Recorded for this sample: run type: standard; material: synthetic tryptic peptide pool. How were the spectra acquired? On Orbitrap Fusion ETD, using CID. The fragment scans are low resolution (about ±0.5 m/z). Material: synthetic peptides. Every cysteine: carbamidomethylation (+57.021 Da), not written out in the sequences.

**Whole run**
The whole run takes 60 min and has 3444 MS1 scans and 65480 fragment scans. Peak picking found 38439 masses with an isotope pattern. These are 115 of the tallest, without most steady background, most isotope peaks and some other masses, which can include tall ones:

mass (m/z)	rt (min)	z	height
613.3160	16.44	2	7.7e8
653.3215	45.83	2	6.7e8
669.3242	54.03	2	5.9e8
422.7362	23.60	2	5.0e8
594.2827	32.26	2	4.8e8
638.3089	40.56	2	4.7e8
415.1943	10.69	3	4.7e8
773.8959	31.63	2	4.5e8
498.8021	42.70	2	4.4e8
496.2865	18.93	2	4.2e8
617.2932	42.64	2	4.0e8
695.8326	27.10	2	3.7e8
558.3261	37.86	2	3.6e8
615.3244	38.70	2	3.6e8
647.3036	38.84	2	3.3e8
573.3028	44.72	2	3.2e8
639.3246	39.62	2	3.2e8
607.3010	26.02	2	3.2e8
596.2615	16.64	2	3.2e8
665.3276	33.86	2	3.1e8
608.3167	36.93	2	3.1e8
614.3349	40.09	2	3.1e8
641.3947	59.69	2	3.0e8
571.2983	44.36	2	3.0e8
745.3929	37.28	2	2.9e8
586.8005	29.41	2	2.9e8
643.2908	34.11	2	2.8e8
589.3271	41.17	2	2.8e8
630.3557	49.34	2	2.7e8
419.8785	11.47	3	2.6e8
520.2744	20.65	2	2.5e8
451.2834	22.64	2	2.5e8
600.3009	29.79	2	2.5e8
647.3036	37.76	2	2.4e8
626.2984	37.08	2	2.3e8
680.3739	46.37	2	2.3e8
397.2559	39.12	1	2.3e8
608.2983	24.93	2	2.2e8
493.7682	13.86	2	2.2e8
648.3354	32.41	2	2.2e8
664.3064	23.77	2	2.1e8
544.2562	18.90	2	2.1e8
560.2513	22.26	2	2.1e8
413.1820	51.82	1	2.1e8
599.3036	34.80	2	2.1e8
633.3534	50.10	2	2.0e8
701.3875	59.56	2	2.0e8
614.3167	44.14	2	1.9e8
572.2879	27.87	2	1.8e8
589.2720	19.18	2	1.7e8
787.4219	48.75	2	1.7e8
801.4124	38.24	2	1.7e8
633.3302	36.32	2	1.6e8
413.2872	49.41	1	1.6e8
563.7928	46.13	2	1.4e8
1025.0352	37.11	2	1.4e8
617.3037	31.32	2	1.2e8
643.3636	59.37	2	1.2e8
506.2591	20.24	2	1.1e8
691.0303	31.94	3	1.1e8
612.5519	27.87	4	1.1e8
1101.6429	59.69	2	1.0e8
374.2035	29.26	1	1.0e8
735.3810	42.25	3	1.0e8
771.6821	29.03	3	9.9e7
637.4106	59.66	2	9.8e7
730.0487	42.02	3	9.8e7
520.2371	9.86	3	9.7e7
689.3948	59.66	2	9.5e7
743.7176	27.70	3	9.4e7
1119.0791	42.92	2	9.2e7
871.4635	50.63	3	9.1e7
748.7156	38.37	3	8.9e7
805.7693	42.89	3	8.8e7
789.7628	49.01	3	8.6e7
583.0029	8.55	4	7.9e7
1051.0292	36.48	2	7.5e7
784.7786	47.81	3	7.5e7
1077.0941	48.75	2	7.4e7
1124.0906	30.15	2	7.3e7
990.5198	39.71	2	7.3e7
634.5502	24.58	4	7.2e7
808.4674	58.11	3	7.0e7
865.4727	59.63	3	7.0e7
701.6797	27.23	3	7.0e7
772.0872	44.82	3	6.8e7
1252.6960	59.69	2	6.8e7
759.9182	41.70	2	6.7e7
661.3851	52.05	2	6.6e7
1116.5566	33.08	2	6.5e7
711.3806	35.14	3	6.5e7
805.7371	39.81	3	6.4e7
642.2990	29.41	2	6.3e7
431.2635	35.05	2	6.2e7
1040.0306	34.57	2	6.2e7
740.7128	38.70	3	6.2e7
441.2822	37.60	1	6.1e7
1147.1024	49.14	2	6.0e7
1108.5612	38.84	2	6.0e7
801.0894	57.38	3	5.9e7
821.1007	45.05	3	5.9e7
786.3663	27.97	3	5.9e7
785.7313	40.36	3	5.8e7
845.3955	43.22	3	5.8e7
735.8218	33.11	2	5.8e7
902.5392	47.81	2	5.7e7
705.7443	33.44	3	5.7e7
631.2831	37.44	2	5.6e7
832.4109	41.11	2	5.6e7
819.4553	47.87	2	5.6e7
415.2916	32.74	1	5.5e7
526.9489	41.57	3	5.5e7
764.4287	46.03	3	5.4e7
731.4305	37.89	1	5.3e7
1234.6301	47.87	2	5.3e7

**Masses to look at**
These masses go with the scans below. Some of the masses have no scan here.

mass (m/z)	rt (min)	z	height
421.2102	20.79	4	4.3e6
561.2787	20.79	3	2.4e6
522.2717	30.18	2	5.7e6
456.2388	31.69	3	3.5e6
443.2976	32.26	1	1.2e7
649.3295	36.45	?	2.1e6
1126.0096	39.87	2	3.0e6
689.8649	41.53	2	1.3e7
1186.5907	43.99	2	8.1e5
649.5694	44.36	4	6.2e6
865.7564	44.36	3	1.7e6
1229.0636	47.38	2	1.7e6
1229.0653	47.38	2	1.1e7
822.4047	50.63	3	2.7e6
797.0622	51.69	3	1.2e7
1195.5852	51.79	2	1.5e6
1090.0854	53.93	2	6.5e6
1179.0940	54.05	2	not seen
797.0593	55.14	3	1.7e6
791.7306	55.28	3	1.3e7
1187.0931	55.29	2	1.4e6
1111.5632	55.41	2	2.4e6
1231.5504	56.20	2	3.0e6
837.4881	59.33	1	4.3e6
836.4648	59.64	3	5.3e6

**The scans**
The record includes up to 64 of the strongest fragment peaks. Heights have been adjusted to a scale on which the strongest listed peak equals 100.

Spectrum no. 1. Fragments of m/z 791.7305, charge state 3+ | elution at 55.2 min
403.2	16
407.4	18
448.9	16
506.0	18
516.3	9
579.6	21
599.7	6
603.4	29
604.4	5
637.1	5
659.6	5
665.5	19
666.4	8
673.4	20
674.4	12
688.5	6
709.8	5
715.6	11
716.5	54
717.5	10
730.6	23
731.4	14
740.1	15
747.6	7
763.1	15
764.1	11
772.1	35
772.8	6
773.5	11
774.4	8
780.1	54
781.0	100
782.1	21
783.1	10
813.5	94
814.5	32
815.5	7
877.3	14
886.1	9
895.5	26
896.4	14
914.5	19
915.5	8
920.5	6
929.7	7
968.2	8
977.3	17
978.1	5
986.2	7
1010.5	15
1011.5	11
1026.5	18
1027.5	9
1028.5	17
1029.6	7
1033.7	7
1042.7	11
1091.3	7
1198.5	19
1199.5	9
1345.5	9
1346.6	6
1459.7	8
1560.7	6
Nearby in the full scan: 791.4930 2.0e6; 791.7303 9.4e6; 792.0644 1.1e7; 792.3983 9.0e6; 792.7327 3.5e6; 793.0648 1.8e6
Call: DLDSHTLIMGDFNTPLSILDR
Assignment confidence: confident
Annotation: 403.2 is y3, 407.4 is y7++, 516.3 is y4, 579.6 is y10-H2O++, 599.7 is b11++, 603.4 is y5, 604.4 is y5 13C, 665.5 is y12-H2O++, 673.4 is b12++, 716.5 is y6, 717.5 is y6 13C, 730.6 is b13++, 740.1 is y13++, 772.1 is b14-H2O++, 781.0 is b14++, 813.5 is y7, 814.5 is y7 13C, 886.1 is b16++, 895.5 is b8, 896.4 is b8 13C, 914.5 is y8, 915.5 is y8 13C, 920.5 is b17-H2O++, 929.7 is b17++, 986.2 is b18++, 1010.5 is y9-H2O, 1011.5 is y9-H2O 13C, 1026.5 is b9, 1027.5 is b9 13C, 1028.5 is y9, 1029.6 is y9 13C, 1033.7 is b19-H2O++, 1042.7 is b19++, 1198.5 is b11, 1199.5 is b11 13C, 1345.5 is b12, 1346.6 is b12 13C, 1459.7 is b13, 1560.7 is b14

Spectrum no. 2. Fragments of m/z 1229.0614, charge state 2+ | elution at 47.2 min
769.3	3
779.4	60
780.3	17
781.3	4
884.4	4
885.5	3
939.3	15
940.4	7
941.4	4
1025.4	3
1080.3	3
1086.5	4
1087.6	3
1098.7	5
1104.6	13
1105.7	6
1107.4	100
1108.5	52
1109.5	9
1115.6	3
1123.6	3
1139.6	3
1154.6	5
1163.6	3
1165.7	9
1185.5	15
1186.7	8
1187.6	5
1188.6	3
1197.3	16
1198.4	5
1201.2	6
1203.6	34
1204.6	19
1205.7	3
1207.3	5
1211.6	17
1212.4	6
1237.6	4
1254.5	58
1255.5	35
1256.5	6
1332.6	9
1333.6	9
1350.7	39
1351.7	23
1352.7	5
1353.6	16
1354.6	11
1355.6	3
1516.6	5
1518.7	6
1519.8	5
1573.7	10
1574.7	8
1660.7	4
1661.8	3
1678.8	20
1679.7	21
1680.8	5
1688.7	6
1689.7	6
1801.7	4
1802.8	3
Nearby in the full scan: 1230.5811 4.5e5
Call: AALGDEVLDGYVFPACPPCSYR
Assignment confidence: probable
Annotation: 769.3 is b8, 779.4 is y6, 780.3 is y6 13C, 884.4 is b9, 885.5 is b9 13C, 939.3 is y7, 940.4 is y7 13C, 1086.5 is b11-H2O, 1087.6 is b11-H2O 13C, 1104.6 is b11, 1105.7 is b11 13C, 1107.4 is y9, 1108.5 is y9 13C, 1185.5 is b12-H2O, 1186.7 is b12-H2O 13C, 1203.6 is b12, 1204.6 is b12 13C, 1237.6 is y10-NH3, 1254.5 is y10, 1255.5 is y10 13C, 1332.6 is b13-H2O, 1333.6 is b13-NH3, 1350.7 is b13, 1351.7 is b13 13C, 1353.6 is y11, 1354.6 is y11 13C, 1516.6 is y12, 1518.7 is b15, 1519.8 is b15 13C, 1573.7 is y13, 1574.7 is y13 13C, 1660.7 is b16-H2O, 1661.8 is b16-H2O 13C, 1678.8 is b16, 1679.7 is b16 13C, 1688.7 is y14, 1689.7 is y14 13C, 1801.7 is y15, 1802.8 is y15 13C

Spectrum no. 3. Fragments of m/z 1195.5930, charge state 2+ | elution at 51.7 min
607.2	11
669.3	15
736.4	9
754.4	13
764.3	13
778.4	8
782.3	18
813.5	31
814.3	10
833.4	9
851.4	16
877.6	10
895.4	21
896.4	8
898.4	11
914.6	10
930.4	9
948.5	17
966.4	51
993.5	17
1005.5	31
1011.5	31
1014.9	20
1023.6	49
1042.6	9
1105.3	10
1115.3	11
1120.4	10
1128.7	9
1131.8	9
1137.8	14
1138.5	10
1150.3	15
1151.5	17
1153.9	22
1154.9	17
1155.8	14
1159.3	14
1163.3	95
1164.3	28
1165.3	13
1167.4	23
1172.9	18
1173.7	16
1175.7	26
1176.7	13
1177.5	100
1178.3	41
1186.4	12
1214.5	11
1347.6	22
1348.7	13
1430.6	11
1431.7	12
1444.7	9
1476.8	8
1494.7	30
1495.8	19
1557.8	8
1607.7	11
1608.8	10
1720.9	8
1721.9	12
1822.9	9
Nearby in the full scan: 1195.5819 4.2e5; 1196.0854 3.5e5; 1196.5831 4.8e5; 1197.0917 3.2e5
Call: DLDSHTLIM[Oxidation]GDFNTPLSILDR as its M+1 isotope
Assignment confidence: confident
Annotation: 669.3 is b6, 754.4 is a7, 764.3 is b7-H2O, 782.3 is b7, 813.5 is y7, 814.3 is y7 13C, 895.4 is b8, 896.4 is b8 13C, 1011.5 is y9-NH3, 1023.6 is y18++, 1042.6 is b9, 1137.8 is y20++, 1175.7 is y10, 1176.7 is y10 13C, 1214.5 is b11, 1347.6 is y12, 1348.7 is y12 13C, 1494.7 is y13, 1495.8 is y13 13C, 1607.7 is y14, 1608.8 is y14 13C, 1720.9 is y15

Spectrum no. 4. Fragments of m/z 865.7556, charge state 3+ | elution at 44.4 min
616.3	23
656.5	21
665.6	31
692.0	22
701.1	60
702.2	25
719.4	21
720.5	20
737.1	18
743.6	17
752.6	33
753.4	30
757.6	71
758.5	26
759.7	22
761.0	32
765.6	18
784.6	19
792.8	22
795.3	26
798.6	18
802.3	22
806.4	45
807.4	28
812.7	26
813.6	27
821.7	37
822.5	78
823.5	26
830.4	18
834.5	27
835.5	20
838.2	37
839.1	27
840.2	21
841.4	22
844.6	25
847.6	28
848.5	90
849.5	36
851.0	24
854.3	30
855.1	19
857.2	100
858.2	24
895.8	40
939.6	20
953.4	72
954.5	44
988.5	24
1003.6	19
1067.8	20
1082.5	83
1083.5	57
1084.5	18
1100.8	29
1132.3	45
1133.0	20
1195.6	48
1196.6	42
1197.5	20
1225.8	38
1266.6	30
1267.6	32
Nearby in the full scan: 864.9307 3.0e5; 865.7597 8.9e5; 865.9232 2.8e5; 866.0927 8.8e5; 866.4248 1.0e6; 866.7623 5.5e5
Call: MATQGHLTFKDVAIEFSQEEWK
Assignment confidence: probable
Annotation: 656.5 is b12-H2O++, 665.6 is b12++, 692.0 is b13-H2O++, 701.1 is b13++, 719.4 is y5, 757.6 is b14++, 806.4 is y6, 807.4 is y6 13C, 895.8 is b16++, 953.4 is y7, 954.5 is y7 13C, 1067.8 is b19++, 1082.5 is y8, 1083.5 is y8 13C, 1132.3 is b20++, 1195.6 is y9, 1196.6 is y9 13C, 1266.6 is y10

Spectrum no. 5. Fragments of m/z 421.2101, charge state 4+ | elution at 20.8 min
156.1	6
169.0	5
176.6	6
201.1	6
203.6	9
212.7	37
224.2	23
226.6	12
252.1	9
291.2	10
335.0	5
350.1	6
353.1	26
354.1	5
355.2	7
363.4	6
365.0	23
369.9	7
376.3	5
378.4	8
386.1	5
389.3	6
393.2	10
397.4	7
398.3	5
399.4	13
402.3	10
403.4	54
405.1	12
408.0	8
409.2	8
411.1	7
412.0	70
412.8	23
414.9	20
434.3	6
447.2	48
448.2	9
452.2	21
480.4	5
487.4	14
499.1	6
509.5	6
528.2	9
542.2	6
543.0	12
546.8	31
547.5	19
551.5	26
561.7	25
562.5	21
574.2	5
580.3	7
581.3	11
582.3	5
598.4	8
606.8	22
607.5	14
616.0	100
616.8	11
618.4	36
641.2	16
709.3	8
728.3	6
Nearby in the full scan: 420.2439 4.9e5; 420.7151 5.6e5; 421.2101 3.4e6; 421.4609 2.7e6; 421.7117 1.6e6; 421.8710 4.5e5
Call: HNTVEQLHYIPGHH
Assignment confidence: confident
Annotation: 156.1 is y1, 224.2 is a2 or y4++, 226.6 is b4++, 252.1 is b2, 291.2 is b5++, 335.0 is b3-H2O, 350.1 is y3, 353.1 is b3, 354.1 is b3 13C, 412.0 is b7++, 434.3 is b4-H2O, 447.2 is y4, 448.2 is y4 13C, 452.2 is b4, 480.4 is b8++, 487.4 is y8++, 551.5 is y9++, 561.7 is b9++, 581.3 is b5, 582.3 is b5 13C, 616.0 is y10++, 618.4 is b10++, 709.3 is b6

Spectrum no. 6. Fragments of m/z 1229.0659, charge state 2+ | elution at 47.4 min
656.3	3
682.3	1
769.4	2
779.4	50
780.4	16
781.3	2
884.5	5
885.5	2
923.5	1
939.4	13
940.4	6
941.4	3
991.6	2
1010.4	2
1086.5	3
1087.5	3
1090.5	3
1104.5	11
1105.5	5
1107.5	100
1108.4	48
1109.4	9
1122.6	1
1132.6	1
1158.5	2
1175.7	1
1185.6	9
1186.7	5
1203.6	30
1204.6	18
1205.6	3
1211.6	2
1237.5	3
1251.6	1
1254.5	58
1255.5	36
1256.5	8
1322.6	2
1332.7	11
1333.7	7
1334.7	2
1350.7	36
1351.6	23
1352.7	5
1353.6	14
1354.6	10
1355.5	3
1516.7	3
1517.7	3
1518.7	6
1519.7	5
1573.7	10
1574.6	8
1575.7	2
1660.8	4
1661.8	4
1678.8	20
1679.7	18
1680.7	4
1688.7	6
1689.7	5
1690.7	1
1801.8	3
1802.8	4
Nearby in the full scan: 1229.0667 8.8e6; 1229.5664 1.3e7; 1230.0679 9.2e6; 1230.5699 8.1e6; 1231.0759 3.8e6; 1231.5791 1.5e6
The same precursor as scan 2 and at about the same time. Shared peaks include that scan's y7, y9, y10, y11, y12, y13, y14 and y15.
Call: AALGDEVLDGYVFPACPPCSYR
Assignment confidence: confident
Annotation: 656.3 is b7, 682.3 is y5, 769.4 is b8, 779.4 is y6, 780.4 is y6 13C, 884.5 is b9, 885.5 is b9 13C, 923.5 is b10-H2O, 939.4 is y7, 940.4 is y7 13C, 1010.4 is y8, 1086.5 is b11-H2O, 1090.5 is y9-NH3, 1104.5 is b11, 1105.5 is b11 13C, 1107.5 is y9, 1108.4 is y9 13C, 1185.6 is b12-H2O, 1186.7 is b12-H2O 13C, 1203.6 is b12, 1204.6 is b12 13C, 1237.5 is y10-NH3, 1254.5 is y10, 1255.5 is y10 13C, 1332.7 is b13-H2O, 1350.7 is b13, 1351.6 is b13 13C, 1353.6 is y11, 1354.6 is y11 13C, 1516.7 is y12, 1517.7 is y12 13C, 1518.7 is b15, 1519.7 is b15 13C, 1573.7 is y13, 1574.6 is y13 13C, 1660.8 is b16-H2O, 1678.8 is b16, 1679.7 is b16 13C, 1688.7 is y14, 1689.7 is y14 13C, 1801.8 is y15, 1802.8 is y15 13C

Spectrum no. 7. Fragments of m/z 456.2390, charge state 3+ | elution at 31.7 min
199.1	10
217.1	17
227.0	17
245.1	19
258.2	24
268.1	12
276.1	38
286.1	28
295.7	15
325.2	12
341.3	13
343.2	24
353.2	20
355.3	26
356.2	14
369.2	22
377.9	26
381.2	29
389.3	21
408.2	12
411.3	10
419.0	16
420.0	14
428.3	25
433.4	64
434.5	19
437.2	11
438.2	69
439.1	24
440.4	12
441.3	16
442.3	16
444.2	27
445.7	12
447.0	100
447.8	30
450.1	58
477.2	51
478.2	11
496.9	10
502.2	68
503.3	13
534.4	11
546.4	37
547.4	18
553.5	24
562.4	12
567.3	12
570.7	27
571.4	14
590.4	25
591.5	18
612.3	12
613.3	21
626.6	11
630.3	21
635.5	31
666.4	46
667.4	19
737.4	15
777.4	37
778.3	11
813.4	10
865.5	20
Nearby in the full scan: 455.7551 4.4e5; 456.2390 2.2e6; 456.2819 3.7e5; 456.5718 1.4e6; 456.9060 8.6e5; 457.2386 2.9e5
Call: PELHIFQPEEK
Assignment confidence: confident
Annotation: 199.1 is a2, 227.0 is b2, 276.1 is y2, 295.7 is b5++, 369.2 is b6++, 389.3 is y6++, 433.4 is b7++, 445.7 is y7++, 477.2 is b4, 478.2 is b4 13C, 502.2 is y4, 503.3 is y4 13C, 546.4 is b9++, 590.4 is b5, 630.3 is y5, 635.5 is y10++, 737.4 is b6, 777.4 is y6, 778.3 is y6 13C, 865.5 is b7

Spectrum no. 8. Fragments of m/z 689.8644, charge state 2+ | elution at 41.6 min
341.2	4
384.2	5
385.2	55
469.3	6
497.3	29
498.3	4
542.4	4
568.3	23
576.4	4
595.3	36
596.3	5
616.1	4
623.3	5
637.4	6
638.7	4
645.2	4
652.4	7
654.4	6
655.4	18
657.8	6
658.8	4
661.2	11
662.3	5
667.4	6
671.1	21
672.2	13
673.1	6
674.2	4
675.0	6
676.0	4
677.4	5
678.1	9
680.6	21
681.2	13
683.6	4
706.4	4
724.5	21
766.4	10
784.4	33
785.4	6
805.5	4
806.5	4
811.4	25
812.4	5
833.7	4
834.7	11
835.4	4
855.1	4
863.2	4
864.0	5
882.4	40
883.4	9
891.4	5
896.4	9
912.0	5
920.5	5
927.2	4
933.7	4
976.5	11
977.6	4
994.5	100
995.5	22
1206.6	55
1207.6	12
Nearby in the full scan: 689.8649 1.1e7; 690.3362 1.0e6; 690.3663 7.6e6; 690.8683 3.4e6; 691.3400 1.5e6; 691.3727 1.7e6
Call: ALGAALASEPLPDPG
Assignment confidence: confident
Annotation: 384.2 is b5, 385.2 is y4, 469.3 is a6, 497.3 is b6, 498.3 is y5, 568.3 is b7, 595.3 is y6, 596.3 is y6 13C, 637.4 is b8-H2O, 655.4 is b8, 706.4 is y7-H2O, 724.5 is y7, 766.4 is b9-H2O, 784.4 is b9, 785.4 is b9 13C, 811.4 is y8, 812.4 is y8 13C, 882.4 is y9, 883.4 is y9 13C, 976.5 is b11-H2O, 994.5 is b11, 995.5 is y10, 1206.6 is b13, 1207.6 is b13 13C

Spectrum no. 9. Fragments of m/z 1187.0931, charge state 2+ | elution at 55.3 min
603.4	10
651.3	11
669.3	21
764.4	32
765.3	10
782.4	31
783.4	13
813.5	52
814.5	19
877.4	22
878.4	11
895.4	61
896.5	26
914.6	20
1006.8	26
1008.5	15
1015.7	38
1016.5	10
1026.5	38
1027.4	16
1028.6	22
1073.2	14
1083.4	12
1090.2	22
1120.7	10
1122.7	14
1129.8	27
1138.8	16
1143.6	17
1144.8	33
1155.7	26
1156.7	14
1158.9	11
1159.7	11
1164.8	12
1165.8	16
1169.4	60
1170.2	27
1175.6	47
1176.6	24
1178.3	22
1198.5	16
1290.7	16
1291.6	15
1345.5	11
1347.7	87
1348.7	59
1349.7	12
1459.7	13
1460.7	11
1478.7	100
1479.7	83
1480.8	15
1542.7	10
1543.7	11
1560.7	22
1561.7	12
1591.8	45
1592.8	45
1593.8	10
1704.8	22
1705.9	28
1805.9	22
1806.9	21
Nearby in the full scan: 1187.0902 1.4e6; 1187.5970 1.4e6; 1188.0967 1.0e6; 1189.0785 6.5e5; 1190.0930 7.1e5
Same neutral mass as scan 1, in a different charge state and at about the same time. The peaks in common include that scan's b11, b12, b13, b14, y5, y7, y8 and y9.
Call: DLDSHTLIMGDFNTPLSILDR
Assignment confidence: confident
Annotation: 603.4 is y5, 651.3 is b6-H2O, 669.3 is b6, 764.4 is b7-H2O, 765.3 is b7-H2O 13C, 782.4 is b7, 783.4 is b7 13C, 813.5 is y7, 814.5 is y7 13C, 877.4 is b8-H2O, 878.4 is b8-H2O 13C, 895.4 is b8, 896.5 is b8 13C, 914.6 is y8, 1008.5 is b9-H2O, 1015.7 is y18++, 1026.5 is b9, 1027.4 is b9 13C, 1028.6 is y9, 1073.2 is y19++, 1083.4 is b10, 1129.8 is y20++, 1175.6 is y10, 1176.6 is y10 13C, 1178.3 is parent-H2O++, 1198.5 is b11, 1290.7 is y11, 1291.6 is y11 13C, 1345.5 is b12, 1347.7 is y12, 1348.7 is y12 13C, 1459.7 is b13, 1478.7 is y13, 1479.7 is y13 13C, 1542.7 is b14-H2O, 1543.7 is b14-NH3, 1560.7 is b14, 1561.7 is b14 13C, 1591.8 is y14, 1592.8 is y14 13C, 1704.8 is y15, 1705.9 is y15 13C, 1805.9 is y16, 1806.9 is y16 13C

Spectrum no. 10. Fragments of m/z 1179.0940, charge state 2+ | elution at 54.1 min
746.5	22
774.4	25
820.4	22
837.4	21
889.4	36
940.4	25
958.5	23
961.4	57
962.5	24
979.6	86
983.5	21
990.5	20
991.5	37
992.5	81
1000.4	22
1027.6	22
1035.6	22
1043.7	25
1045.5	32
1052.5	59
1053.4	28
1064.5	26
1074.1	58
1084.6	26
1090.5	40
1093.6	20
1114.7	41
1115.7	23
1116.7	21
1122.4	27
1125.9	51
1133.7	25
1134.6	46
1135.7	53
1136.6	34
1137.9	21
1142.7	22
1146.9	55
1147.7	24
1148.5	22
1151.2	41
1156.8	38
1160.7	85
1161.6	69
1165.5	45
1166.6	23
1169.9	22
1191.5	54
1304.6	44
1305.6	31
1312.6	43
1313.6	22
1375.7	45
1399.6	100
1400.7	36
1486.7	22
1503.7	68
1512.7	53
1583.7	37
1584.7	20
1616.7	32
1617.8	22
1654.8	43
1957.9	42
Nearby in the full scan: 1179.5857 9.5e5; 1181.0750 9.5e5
Call: NNGLPLMIQALTESQNEELNK as its M+1 isotope
Assignment confidence: possible
Close rivals: NN[Deamidated]GLPLMIQALTESQNEELNK (possible)
Annotation for the first candidate: 746.5 is y6, 961.4 is y8, 962.5 is y8 13C, 979.6 is y17++, 1035.6 is b10-NH3, 1052.5 is b10, 1053.4 is b10 13C, 1064.5 is y19++, 1090.5 is y9, 1165.5 is b11, 1166.6 is b11 13C, 1169.9 is parent-H2O++, 1191.5 is y10, 1304.6 is y11, 1305.6 is y11 13C, 1375.7 is y12, 1486.7 is y13-NH3, 1503.7 is y13, 1616.7 is y14, 1617.8 is y14 13C, 1957.9 is y17

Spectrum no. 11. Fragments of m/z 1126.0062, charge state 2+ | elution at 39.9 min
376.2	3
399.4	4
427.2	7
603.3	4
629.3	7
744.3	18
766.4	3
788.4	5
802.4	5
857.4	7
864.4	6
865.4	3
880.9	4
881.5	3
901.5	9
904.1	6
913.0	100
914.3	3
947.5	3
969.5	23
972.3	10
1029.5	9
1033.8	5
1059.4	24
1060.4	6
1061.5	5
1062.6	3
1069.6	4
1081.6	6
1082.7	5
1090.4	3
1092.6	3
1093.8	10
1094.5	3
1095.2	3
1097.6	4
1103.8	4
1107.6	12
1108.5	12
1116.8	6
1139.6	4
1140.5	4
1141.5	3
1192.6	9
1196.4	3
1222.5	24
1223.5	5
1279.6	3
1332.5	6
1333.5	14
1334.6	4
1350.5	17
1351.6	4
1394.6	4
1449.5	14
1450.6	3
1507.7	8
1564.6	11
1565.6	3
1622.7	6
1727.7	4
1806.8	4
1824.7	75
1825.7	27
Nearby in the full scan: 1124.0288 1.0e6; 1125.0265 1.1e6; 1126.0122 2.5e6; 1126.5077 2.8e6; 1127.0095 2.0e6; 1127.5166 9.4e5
Call: LAEIPYDVQYSDIDYM[Oxidation]DGK
Assignment confidence: confident
Annotation: 399.4 is a4, 427.2 is b4, 629.3 is y5, 744.3 is y6, 802.4 is b7, 857.4 is y7, 864.4 is y14++, 901.5 is b8, 913.0 is y15++, 969.5 is y16++, 972.3 is y8, 1029.5 is b9, 1033.8 is y17++, 1059.4 is y9, 1060.4 is y9 13C, 1069.6 is y18++, 1192.6 is b10, 1222.5 is y10, 1223.5 is y10 13C, 1279.6 is b11, 1332.5 is y11-H2O, 1333.5 is y11-NH3, 1334.6 is y11-NH3 13C, 1350.5 is y11, 1351.6 is y11 13C, 1394.6 is b12, 1449.5 is y12, 1450.6 is y12 13C, 1507.7 is b13, 1564.6 is y13, 1565.6 is y13 13C, 1622.7 is b14, 1727.7 is y14, 1806.8 is y15-H2O, 1824.7 is y15, 1825.7 is y15 13C

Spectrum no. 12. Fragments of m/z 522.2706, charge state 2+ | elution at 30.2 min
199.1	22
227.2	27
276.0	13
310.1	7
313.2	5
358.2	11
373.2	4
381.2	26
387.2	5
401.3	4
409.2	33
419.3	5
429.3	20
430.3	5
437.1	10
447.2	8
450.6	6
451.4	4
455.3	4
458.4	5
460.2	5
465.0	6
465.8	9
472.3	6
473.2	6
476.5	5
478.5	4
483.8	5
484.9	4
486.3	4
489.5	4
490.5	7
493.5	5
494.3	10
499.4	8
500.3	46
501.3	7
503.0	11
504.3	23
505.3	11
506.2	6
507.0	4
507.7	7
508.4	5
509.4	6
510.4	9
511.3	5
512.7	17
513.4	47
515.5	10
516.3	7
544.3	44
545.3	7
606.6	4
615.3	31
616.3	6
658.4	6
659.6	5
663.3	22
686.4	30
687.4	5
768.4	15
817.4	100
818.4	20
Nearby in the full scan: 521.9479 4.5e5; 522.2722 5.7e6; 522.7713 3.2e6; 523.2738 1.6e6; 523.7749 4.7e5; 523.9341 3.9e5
Call: IIMAAYPAGH
Assignment confidence: confident
Annotation: 199.1 is a2, 227.2 is b2, 358.2 is b3, 381.2 is y4, 401.3 is a4, 409.2 is y8++, 429.3 is b4, 430.3 is b4 13C, 465.8 is y9++, 472.3 is a5, 500.3 is b5, 501.3 is b5 13C, 513.4 is parent-H2O++, 544.3 is y5, 545.3 is y5 13C, 615.3 is y6, 616.3 is y6 13C, 663.3 is b6, 686.4 is y7, 687.4 is y7 13C, 817.4 is y8, 818.4 is y8 13C

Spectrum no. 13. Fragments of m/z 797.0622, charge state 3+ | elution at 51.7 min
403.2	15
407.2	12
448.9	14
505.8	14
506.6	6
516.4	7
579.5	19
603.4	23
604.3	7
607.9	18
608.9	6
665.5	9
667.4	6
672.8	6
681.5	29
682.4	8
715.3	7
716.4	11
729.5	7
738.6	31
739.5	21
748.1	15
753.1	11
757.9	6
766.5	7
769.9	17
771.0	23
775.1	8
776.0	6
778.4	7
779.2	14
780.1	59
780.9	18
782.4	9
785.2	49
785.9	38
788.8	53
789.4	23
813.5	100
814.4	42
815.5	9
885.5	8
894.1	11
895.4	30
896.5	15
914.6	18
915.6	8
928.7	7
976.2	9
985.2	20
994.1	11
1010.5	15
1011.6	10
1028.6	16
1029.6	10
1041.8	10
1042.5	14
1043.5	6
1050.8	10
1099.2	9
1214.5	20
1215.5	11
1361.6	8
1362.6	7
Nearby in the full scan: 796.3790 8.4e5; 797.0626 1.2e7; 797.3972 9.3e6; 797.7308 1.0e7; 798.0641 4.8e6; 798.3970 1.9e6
Relative to scan 9, the neutral mass is about 15.99 Da heavier. Shared peaks include scan 9's b7, b8, y5, y7, y8 and y9. Shifted by that mass: that scan's b9 to 1042.5, b11 to 1214.5, b12 to 1361.6.
Call: DLDSHTLIM[Oxidation]GDFNTPLSILDR
Assignment confidence: confident
Annotation: 403.2 is y3, 407.2 is y7++, 516.4 is y4, 603.4 is y5, 604.3 is y5 13C, 607.9 is b11++, 665.5 is y12-H2O++, 681.5 is b12++, 716.4 is y6, 729.5 is b13-H2O++, 738.6 is b13++, 748.1 is y13++, 780.1 is b14-H2O++, 782.4 is b7, 788.8 is b14++, 813.5 is y7, 814.4 is y7 13C, 894.1 is b16++, 895.4 is b8, 896.5 is b8 13C, 914.6 is y8, 915.6 is y8 13C, 985.2 is b18-H2O++, 994.1 is b18++, 1010.5 is y9-H2O, 1028.6 is y9, 1029.6 is y9 13C, 1042.5 is b9, 1043.5 is b9 13C, 1050.8 is b19++, 1099.2 is b20-H2O++, 1214.5 is b11, 1215.5 is b11 13C, 1361.6 is b12, 1362.6 is b12 13C

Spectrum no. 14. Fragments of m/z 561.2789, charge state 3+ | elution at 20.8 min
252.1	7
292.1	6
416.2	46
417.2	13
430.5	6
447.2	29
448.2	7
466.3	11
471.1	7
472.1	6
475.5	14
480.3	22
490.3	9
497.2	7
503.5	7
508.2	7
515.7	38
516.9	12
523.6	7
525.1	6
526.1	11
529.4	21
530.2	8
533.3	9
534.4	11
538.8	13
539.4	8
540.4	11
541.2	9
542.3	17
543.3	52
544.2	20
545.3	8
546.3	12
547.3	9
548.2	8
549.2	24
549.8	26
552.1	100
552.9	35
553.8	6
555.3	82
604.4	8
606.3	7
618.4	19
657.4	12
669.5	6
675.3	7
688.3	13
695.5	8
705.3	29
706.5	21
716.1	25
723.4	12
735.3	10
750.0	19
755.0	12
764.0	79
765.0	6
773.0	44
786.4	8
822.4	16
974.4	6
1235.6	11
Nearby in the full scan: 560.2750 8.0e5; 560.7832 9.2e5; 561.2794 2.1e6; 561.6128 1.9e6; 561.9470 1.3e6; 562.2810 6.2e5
The same neutral mass as scan 5, in a different charge state and at about the same time. Recurring here: scan 5's b2, b8++, b10++ and y4.
Call: HNTVEQLHYIPGHH
Assignment confidence: confident
Annotation: 252.1 is b2, 447.2 is y4, 448.2 is y4 13C, 480.3 is b8++, 515.7 is y13+++, 542.3 is y5-H2O or y9-H2O++, 555.3 is parent-H2O+++, 618.4 is b10++, 695.5 is b12++, 705.3 is y6-H2O, 716.1 is y12++, 723.4 is y6, 755.0 is b13-H2O++, 764.0 is b13++, 773.0 is y13++, 822.4 is b7, 1235.6 is b10

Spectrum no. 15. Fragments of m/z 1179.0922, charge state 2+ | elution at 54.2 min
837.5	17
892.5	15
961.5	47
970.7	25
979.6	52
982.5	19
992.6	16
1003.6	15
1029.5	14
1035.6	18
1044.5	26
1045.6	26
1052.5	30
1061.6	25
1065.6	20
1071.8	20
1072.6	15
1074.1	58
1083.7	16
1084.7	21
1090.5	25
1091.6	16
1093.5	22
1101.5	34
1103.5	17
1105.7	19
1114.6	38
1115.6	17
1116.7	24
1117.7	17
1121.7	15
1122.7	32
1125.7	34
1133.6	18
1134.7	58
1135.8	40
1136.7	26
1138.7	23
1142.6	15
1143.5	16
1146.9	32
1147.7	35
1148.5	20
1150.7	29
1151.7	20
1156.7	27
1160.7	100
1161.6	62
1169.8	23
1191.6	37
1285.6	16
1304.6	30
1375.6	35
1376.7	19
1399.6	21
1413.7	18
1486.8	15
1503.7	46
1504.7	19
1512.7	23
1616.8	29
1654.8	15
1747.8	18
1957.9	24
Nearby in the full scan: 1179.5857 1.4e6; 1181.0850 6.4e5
Call: NN[Deamidated]GLPLMIQALTESQNEELNK
Assignment confidence: possible
Close rivals: NNGLPLMIQALTESQNEELNK as its M+1 isotope (possible)
Annotation for the first candidate: 837.5 is b8-NH3, 961.5 is y8, 979.6 is y17++, 982.5 is b9, 1035.6 is b10-H2O, 1090.5 is y9, 1091.6 is y9 13C, 1191.6 is y10, 1304.6 is y11, 1375.6 is y12, 1376.7 is y12 13C, 1503.7 is y13, 1504.7 is y13 13C, 1616.8 is y14, 1747.8 is y15, 1957.9 is y17

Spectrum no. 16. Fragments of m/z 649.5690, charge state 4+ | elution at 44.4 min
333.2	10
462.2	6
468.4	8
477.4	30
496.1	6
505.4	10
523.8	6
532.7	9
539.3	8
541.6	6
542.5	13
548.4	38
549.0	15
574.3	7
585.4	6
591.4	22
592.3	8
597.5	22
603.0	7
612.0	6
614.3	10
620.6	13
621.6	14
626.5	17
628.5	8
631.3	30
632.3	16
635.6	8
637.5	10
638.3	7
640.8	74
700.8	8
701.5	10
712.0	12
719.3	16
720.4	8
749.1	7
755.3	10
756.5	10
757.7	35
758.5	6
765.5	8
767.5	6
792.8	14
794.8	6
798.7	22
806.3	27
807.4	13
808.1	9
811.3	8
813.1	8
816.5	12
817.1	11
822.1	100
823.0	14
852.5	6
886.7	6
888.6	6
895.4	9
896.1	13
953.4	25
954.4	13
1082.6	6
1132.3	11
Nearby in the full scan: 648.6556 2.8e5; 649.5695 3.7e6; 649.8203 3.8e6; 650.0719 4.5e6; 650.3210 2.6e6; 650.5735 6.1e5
Same neutral mass as scan 4, at another charge and at about the same time. Shared peaks include that scan's b13++, b14++, b16++, b20++, y5, y6 and y7.
Call: MATQGHLTFKDVAIEFSQEEWK
Assignment confidence: confident
Annotation: 333.2 is y2, 462.2 is y3, 477.4 is y7++, 548.4 is b15+++, 574.3 is y4-NH3, 591.4 is y4, 592.3 is y4 13C, 700.8 is b13++, 719.3 is y5, 720.4 is y5 13C, 755.3 is b20+++, 757.7 is b14++, 798.7 is y20+++, 806.3 is y6, 807.4 is y6 13C, 813.1 is b15-H2O++, 822.1 is b15++, 895.4 is b16++, 953.4 is y7, 954.4 is y7 13C, 1132.3 is b20++

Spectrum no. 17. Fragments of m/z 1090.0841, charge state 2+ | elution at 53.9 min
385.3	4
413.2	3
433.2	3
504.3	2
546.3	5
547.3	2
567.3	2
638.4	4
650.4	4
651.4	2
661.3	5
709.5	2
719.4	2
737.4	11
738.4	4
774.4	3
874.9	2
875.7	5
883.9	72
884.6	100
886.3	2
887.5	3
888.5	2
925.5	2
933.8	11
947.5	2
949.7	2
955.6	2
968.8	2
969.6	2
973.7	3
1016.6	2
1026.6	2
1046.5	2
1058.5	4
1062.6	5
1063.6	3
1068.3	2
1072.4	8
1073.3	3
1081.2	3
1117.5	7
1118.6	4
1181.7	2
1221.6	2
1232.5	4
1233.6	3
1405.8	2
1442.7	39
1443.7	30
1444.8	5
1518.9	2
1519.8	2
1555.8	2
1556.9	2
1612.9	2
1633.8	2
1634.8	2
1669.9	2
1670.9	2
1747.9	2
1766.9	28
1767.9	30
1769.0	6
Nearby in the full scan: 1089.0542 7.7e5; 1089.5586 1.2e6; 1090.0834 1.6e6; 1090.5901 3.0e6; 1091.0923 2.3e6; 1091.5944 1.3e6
Call: LEAVPGGLPLDTELLDLSGNR
Assignment confidence: confident
Annotation: 385.3 is a4, 413.2 is b4, 433.2 is y4, 546.3 is y5, 547.3 is y5 13C, 567.3 is b6, 661.3 is y6, 709.5 is a8, 719.4 is b8-H2O, 737.4 is b8, 738.4 is b8 13C, 774.4 is y7, 883.9 is y17++, 887.5 is y8, 888.5 is y8 13C, 933.8 is y18++, 947.5 is b10, 1016.6 is y9, 1062.6 is b11, 1063.6 is b11 13C, 1081.2 is parent-H2O++, 1117.5 is y10, 1118.6 is y10 13C, 1232.5 is y11, 1233.6 is y11 13C, 1405.8 is b14, 1442.7 is y13, 1443.7 is y13 13C, 1518.9 is b15, 1519.8 is b15 13C, 1555.8 is y14, 1556.9 is y14 13C, 1633.8 is b16, 1634.8 is b16 13C, 1766.9 is y17, 1767.9 is y17 13C

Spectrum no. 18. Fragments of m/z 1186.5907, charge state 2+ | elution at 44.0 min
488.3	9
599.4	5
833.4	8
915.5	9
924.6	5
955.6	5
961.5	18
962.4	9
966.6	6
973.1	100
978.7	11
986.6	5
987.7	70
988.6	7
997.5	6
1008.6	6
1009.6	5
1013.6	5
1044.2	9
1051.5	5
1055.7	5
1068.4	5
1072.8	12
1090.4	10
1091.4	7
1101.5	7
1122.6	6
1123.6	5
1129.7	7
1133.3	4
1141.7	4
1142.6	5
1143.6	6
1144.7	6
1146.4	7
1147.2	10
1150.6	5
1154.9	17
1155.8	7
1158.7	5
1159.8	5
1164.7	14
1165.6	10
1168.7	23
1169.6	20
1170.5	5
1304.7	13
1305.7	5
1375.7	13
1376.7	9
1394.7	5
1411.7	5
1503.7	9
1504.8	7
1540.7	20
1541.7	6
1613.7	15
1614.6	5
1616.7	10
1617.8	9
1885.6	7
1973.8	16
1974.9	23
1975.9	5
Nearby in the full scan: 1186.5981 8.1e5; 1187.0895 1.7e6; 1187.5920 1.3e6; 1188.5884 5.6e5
Call: NNGLPLM[Oxidation]IQALTESQNEELNK
Assignment confidence: confident
Annotation: 961.5 is y8, 962.4 is y8 13C, 978.7 is y17-H2O++, 987.7 is y17++, 997.5 is b9, 1044.2 is y18++, 1051.5 is b10-NH3, 1068.4 is b10, 1072.8 is y19++, 1090.4 is y9, 1091.4 is y9 13C, 1129.7 is y20++, 1164.7 is b11-NH3, 1165.6 is b11-NH3 13C, 1304.7 is y11, 1305.7 is y11 13C, 1375.7 is y12, 1376.7 is y12 13C, 1394.7 is b13-NH3, 1411.7 is b13, 1503.7 is y13, 1504.8 is y13 13C, 1616.7 is y14, 1617.8 is y14 13C, 1973.8 is y17, 1974.9 is y17 13C

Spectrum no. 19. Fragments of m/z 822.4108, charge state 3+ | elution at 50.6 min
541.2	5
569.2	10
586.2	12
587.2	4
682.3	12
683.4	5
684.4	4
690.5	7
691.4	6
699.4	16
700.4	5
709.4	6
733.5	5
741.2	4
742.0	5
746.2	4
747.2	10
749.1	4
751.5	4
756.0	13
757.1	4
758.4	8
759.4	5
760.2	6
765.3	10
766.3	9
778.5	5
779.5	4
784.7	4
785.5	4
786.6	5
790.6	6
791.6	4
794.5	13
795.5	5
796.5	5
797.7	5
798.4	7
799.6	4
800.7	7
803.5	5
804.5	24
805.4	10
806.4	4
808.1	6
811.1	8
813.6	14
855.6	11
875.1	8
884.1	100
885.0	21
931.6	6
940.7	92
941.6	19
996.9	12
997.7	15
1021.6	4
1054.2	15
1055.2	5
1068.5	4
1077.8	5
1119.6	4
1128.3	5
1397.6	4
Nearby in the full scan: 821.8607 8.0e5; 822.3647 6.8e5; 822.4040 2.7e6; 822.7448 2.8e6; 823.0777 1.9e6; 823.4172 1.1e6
Call: GDWNLLGDTLEEVHIHSTMIGK
Assignment confidence: probable
Annotation: 569.2 is b5-NH3, 586.2 is b5, 587.2 is b5 13C, 699.4 is b6, 700.4 is b6 13C, 747.2 is y13++, 765.3 is y20+++, 790.6 is b14++, 855.6 is y15++, 884.1 is y16++, 940.7 is y17++, 996.9 is y18++, 1054.2 is y19++, 1068.5 is b10-NH3

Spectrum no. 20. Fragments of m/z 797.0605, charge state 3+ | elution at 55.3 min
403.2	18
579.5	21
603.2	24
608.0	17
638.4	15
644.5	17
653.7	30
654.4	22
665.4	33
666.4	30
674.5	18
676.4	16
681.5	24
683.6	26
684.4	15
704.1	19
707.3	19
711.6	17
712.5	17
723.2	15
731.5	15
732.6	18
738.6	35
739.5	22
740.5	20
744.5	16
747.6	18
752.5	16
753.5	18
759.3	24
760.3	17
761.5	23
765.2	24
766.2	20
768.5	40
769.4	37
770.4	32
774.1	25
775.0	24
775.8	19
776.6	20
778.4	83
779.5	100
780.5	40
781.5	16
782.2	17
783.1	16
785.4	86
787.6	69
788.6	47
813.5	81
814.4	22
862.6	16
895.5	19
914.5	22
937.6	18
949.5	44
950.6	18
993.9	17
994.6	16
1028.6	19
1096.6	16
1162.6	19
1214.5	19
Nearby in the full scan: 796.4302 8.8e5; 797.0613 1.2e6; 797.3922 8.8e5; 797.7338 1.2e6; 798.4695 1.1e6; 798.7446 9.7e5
The same precursor as scan 13, but 4 min later. The peaks in common include that scan's b12++, b13++, b18++, y3, y5, y7, y8 and y9.
Call: DLDSHTLIM[Oxidation]GDFNTPLSILDR
Assignment confidence: confident
Annotation: 403.2 is y3, 603.2 is y5, 608.0 is b11++, 653.7 is y17+++, 674.5 is y12++, 681.5 is b12++, 738.6 is b13++, 782.2 is b7, 813.5 is y7, 814.4 is y7 13C, 895.5 is b8, 914.5 is y8, 937.6 is b17++, 993.9 is b18++, 1028.6 is y9, 1214.5 is b11

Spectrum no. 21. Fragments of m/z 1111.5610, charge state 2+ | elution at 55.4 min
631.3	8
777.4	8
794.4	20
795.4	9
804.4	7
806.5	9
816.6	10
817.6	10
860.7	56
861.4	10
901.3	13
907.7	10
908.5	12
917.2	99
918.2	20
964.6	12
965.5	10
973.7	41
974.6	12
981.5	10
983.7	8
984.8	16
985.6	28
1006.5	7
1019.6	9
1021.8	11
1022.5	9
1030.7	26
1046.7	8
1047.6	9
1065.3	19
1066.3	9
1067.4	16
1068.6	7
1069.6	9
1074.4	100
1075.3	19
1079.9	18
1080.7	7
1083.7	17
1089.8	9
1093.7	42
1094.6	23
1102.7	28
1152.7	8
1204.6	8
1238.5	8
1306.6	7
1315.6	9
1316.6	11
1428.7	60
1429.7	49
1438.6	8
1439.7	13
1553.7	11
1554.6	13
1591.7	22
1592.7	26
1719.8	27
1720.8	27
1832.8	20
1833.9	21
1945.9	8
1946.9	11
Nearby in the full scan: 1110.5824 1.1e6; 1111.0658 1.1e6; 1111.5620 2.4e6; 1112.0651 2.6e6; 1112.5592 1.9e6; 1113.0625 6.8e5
Call: ILIWTEDGHSYIYQLLNSG
Assignment confidence: confident
Annotation: 631.3 is y6, 777.4 is y7-NH3, 794.4 is y7, 795.4 is y7 13C, 860.7 is b14++, 917.2 is b15++, 973.7 is b16++, 1030.7 is b17++, 1074.4 is b18++, 1102.7 is parent-H2O++, 1152.7 is b10, 1315.6 is b11, 1428.7 is b12, 1429.7 is b12 13C, 1591.7 is b13, 1592.7 is b13 13C, 1719.8 is b14, 1720.8 is b14 13C, 1832.8 is b15, 1833.9 is b15 13C, 1945.9 is b16, 1946.9 is b16 13C

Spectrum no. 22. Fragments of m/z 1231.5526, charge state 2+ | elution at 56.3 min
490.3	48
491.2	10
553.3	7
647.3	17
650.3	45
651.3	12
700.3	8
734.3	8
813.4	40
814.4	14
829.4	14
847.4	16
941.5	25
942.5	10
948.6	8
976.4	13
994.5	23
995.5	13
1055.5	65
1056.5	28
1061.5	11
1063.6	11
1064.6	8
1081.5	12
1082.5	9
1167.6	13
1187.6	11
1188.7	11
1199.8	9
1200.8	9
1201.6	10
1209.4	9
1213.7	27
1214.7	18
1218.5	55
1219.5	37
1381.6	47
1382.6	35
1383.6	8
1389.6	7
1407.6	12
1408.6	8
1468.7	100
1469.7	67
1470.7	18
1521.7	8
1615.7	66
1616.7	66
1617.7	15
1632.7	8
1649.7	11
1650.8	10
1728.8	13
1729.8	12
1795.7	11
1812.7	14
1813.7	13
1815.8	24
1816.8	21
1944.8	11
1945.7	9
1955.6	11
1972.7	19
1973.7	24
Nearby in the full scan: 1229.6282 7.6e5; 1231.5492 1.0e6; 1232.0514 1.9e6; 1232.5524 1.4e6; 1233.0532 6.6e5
Call: PAAMFESLFSYYNQYCPAFR
Assignment confidence: confident
Annotation: 490.3 is y4, 491.2 is y4 13C, 647.3 is b6, 650.3 is y5, 651.3 is y5 13C, 734.3 is b7, 813.4 is y6, 814.4 is y6 13C, 829.4 is b8-H2O, 847.4 is b8, 941.5 is y7, 942.5 is y7 13C, 976.4 is b9-H2O, 994.5 is b9, 995.5 is b9 13C, 1055.5 is y8, 1056.5 is y8 13C, 1063.6 is b10-H2O, 1064.6 is b10-H2O 13C, 1081.5 is b10, 1082.5 is b10 13C, 1201.6 is y9-NH3, 1218.5 is y9, 1219.5 is y9 13C, 1381.6 is y10, 1382.6 is y10 13C, 1389.6 is b12-H2O, 1407.6 is b12, 1408.6 is b12 13C, 1468.7 is y11, 1469.7 is y11 13C, 1521.7 is b13, 1615.7 is y12, 1616.7 is y12 13C, 1632.7 is b14-NH3, 1649.7 is b14, 1650.8 is b14 13C, 1728.8 is y13, 1729.8 is y13 13C, 1795.7 is b15-NH3, 1812.7 is b15, 1813.7 is b15 13C, 1815.8 is y14, 1816.8 is y14 13C, 1944.8 is y15, 1945.7 is y15 13C

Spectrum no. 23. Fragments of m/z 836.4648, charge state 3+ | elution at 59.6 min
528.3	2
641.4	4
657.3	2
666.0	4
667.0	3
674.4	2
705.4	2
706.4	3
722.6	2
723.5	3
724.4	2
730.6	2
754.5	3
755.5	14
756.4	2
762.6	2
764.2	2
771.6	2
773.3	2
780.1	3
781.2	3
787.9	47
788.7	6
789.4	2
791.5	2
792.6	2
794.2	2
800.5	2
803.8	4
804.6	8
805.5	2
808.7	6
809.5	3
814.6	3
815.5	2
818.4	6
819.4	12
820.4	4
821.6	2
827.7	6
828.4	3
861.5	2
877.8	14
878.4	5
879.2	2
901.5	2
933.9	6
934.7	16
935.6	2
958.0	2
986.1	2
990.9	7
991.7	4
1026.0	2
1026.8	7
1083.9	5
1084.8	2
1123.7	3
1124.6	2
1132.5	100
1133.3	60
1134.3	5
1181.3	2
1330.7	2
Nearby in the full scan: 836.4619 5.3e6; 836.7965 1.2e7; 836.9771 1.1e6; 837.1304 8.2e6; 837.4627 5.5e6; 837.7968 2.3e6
Call: FPPDAILFYIPQIVQALRYDK
Assignment confidence: confident
Annotation: 641.4 is b6, 666.0 is y11++, 722.6 is y12++, 754.5 is b7, 755.5 is y19+++, 787.9 is y20+++, 877.8 is y14++, 1132.5 is y19++, 1330.7 is y11

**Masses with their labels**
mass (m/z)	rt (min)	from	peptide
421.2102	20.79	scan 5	HNTVEQLHYIPGHH
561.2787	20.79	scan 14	HNTVEQLHYIPGHH
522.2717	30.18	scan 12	IIMAAYPAGH
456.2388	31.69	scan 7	PELHIFQPEEK
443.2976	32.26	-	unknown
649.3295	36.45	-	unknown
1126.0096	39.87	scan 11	LAEIPYDVQYSDIDYM[Oxidation]DGK
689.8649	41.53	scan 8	ALGAALASEPLPDPG
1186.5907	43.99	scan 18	NNGLPLM[Oxidation]IQALTESQNEELNK
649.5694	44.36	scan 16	MATQGHLTFKDVAIEFSQEEWK
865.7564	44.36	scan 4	MATQGHLTFKDVAIEFSQEEWK
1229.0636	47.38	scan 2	AALGDEVLDGYVFPACPPCSYR
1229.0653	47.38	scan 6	AALGDEVLDGYVFPACPPCSYR
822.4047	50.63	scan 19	GDWNLLGDTLEEVHIHSTMIGK
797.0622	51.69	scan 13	DLDSHTLIM[Oxidation]GDFNTPLSILDR
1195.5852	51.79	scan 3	DLDSHTLIM[Oxidation]GDFNTPLSILDR as its M+1 isotope
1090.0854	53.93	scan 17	LEAVPGGLPLDTELLDLSGNR
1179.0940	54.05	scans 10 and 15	NNGLPLMIQALTESQNEELNK as its M+1 isotope (modification uncertain)
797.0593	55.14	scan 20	DLDSHTLIM[Oxidation]GDFNTPLSILDR
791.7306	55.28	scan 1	DLDSHTLIMGDFNTPLSILDR
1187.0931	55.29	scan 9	DLDSHTLIMGDFNTPLSILDR
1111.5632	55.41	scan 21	ILIWTEDGHSYIYQLLNSG
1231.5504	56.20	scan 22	PAAMFESLFSYYNQYCPAFR
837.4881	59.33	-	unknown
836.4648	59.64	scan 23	FPPDAILFYIPQIVQALRYDK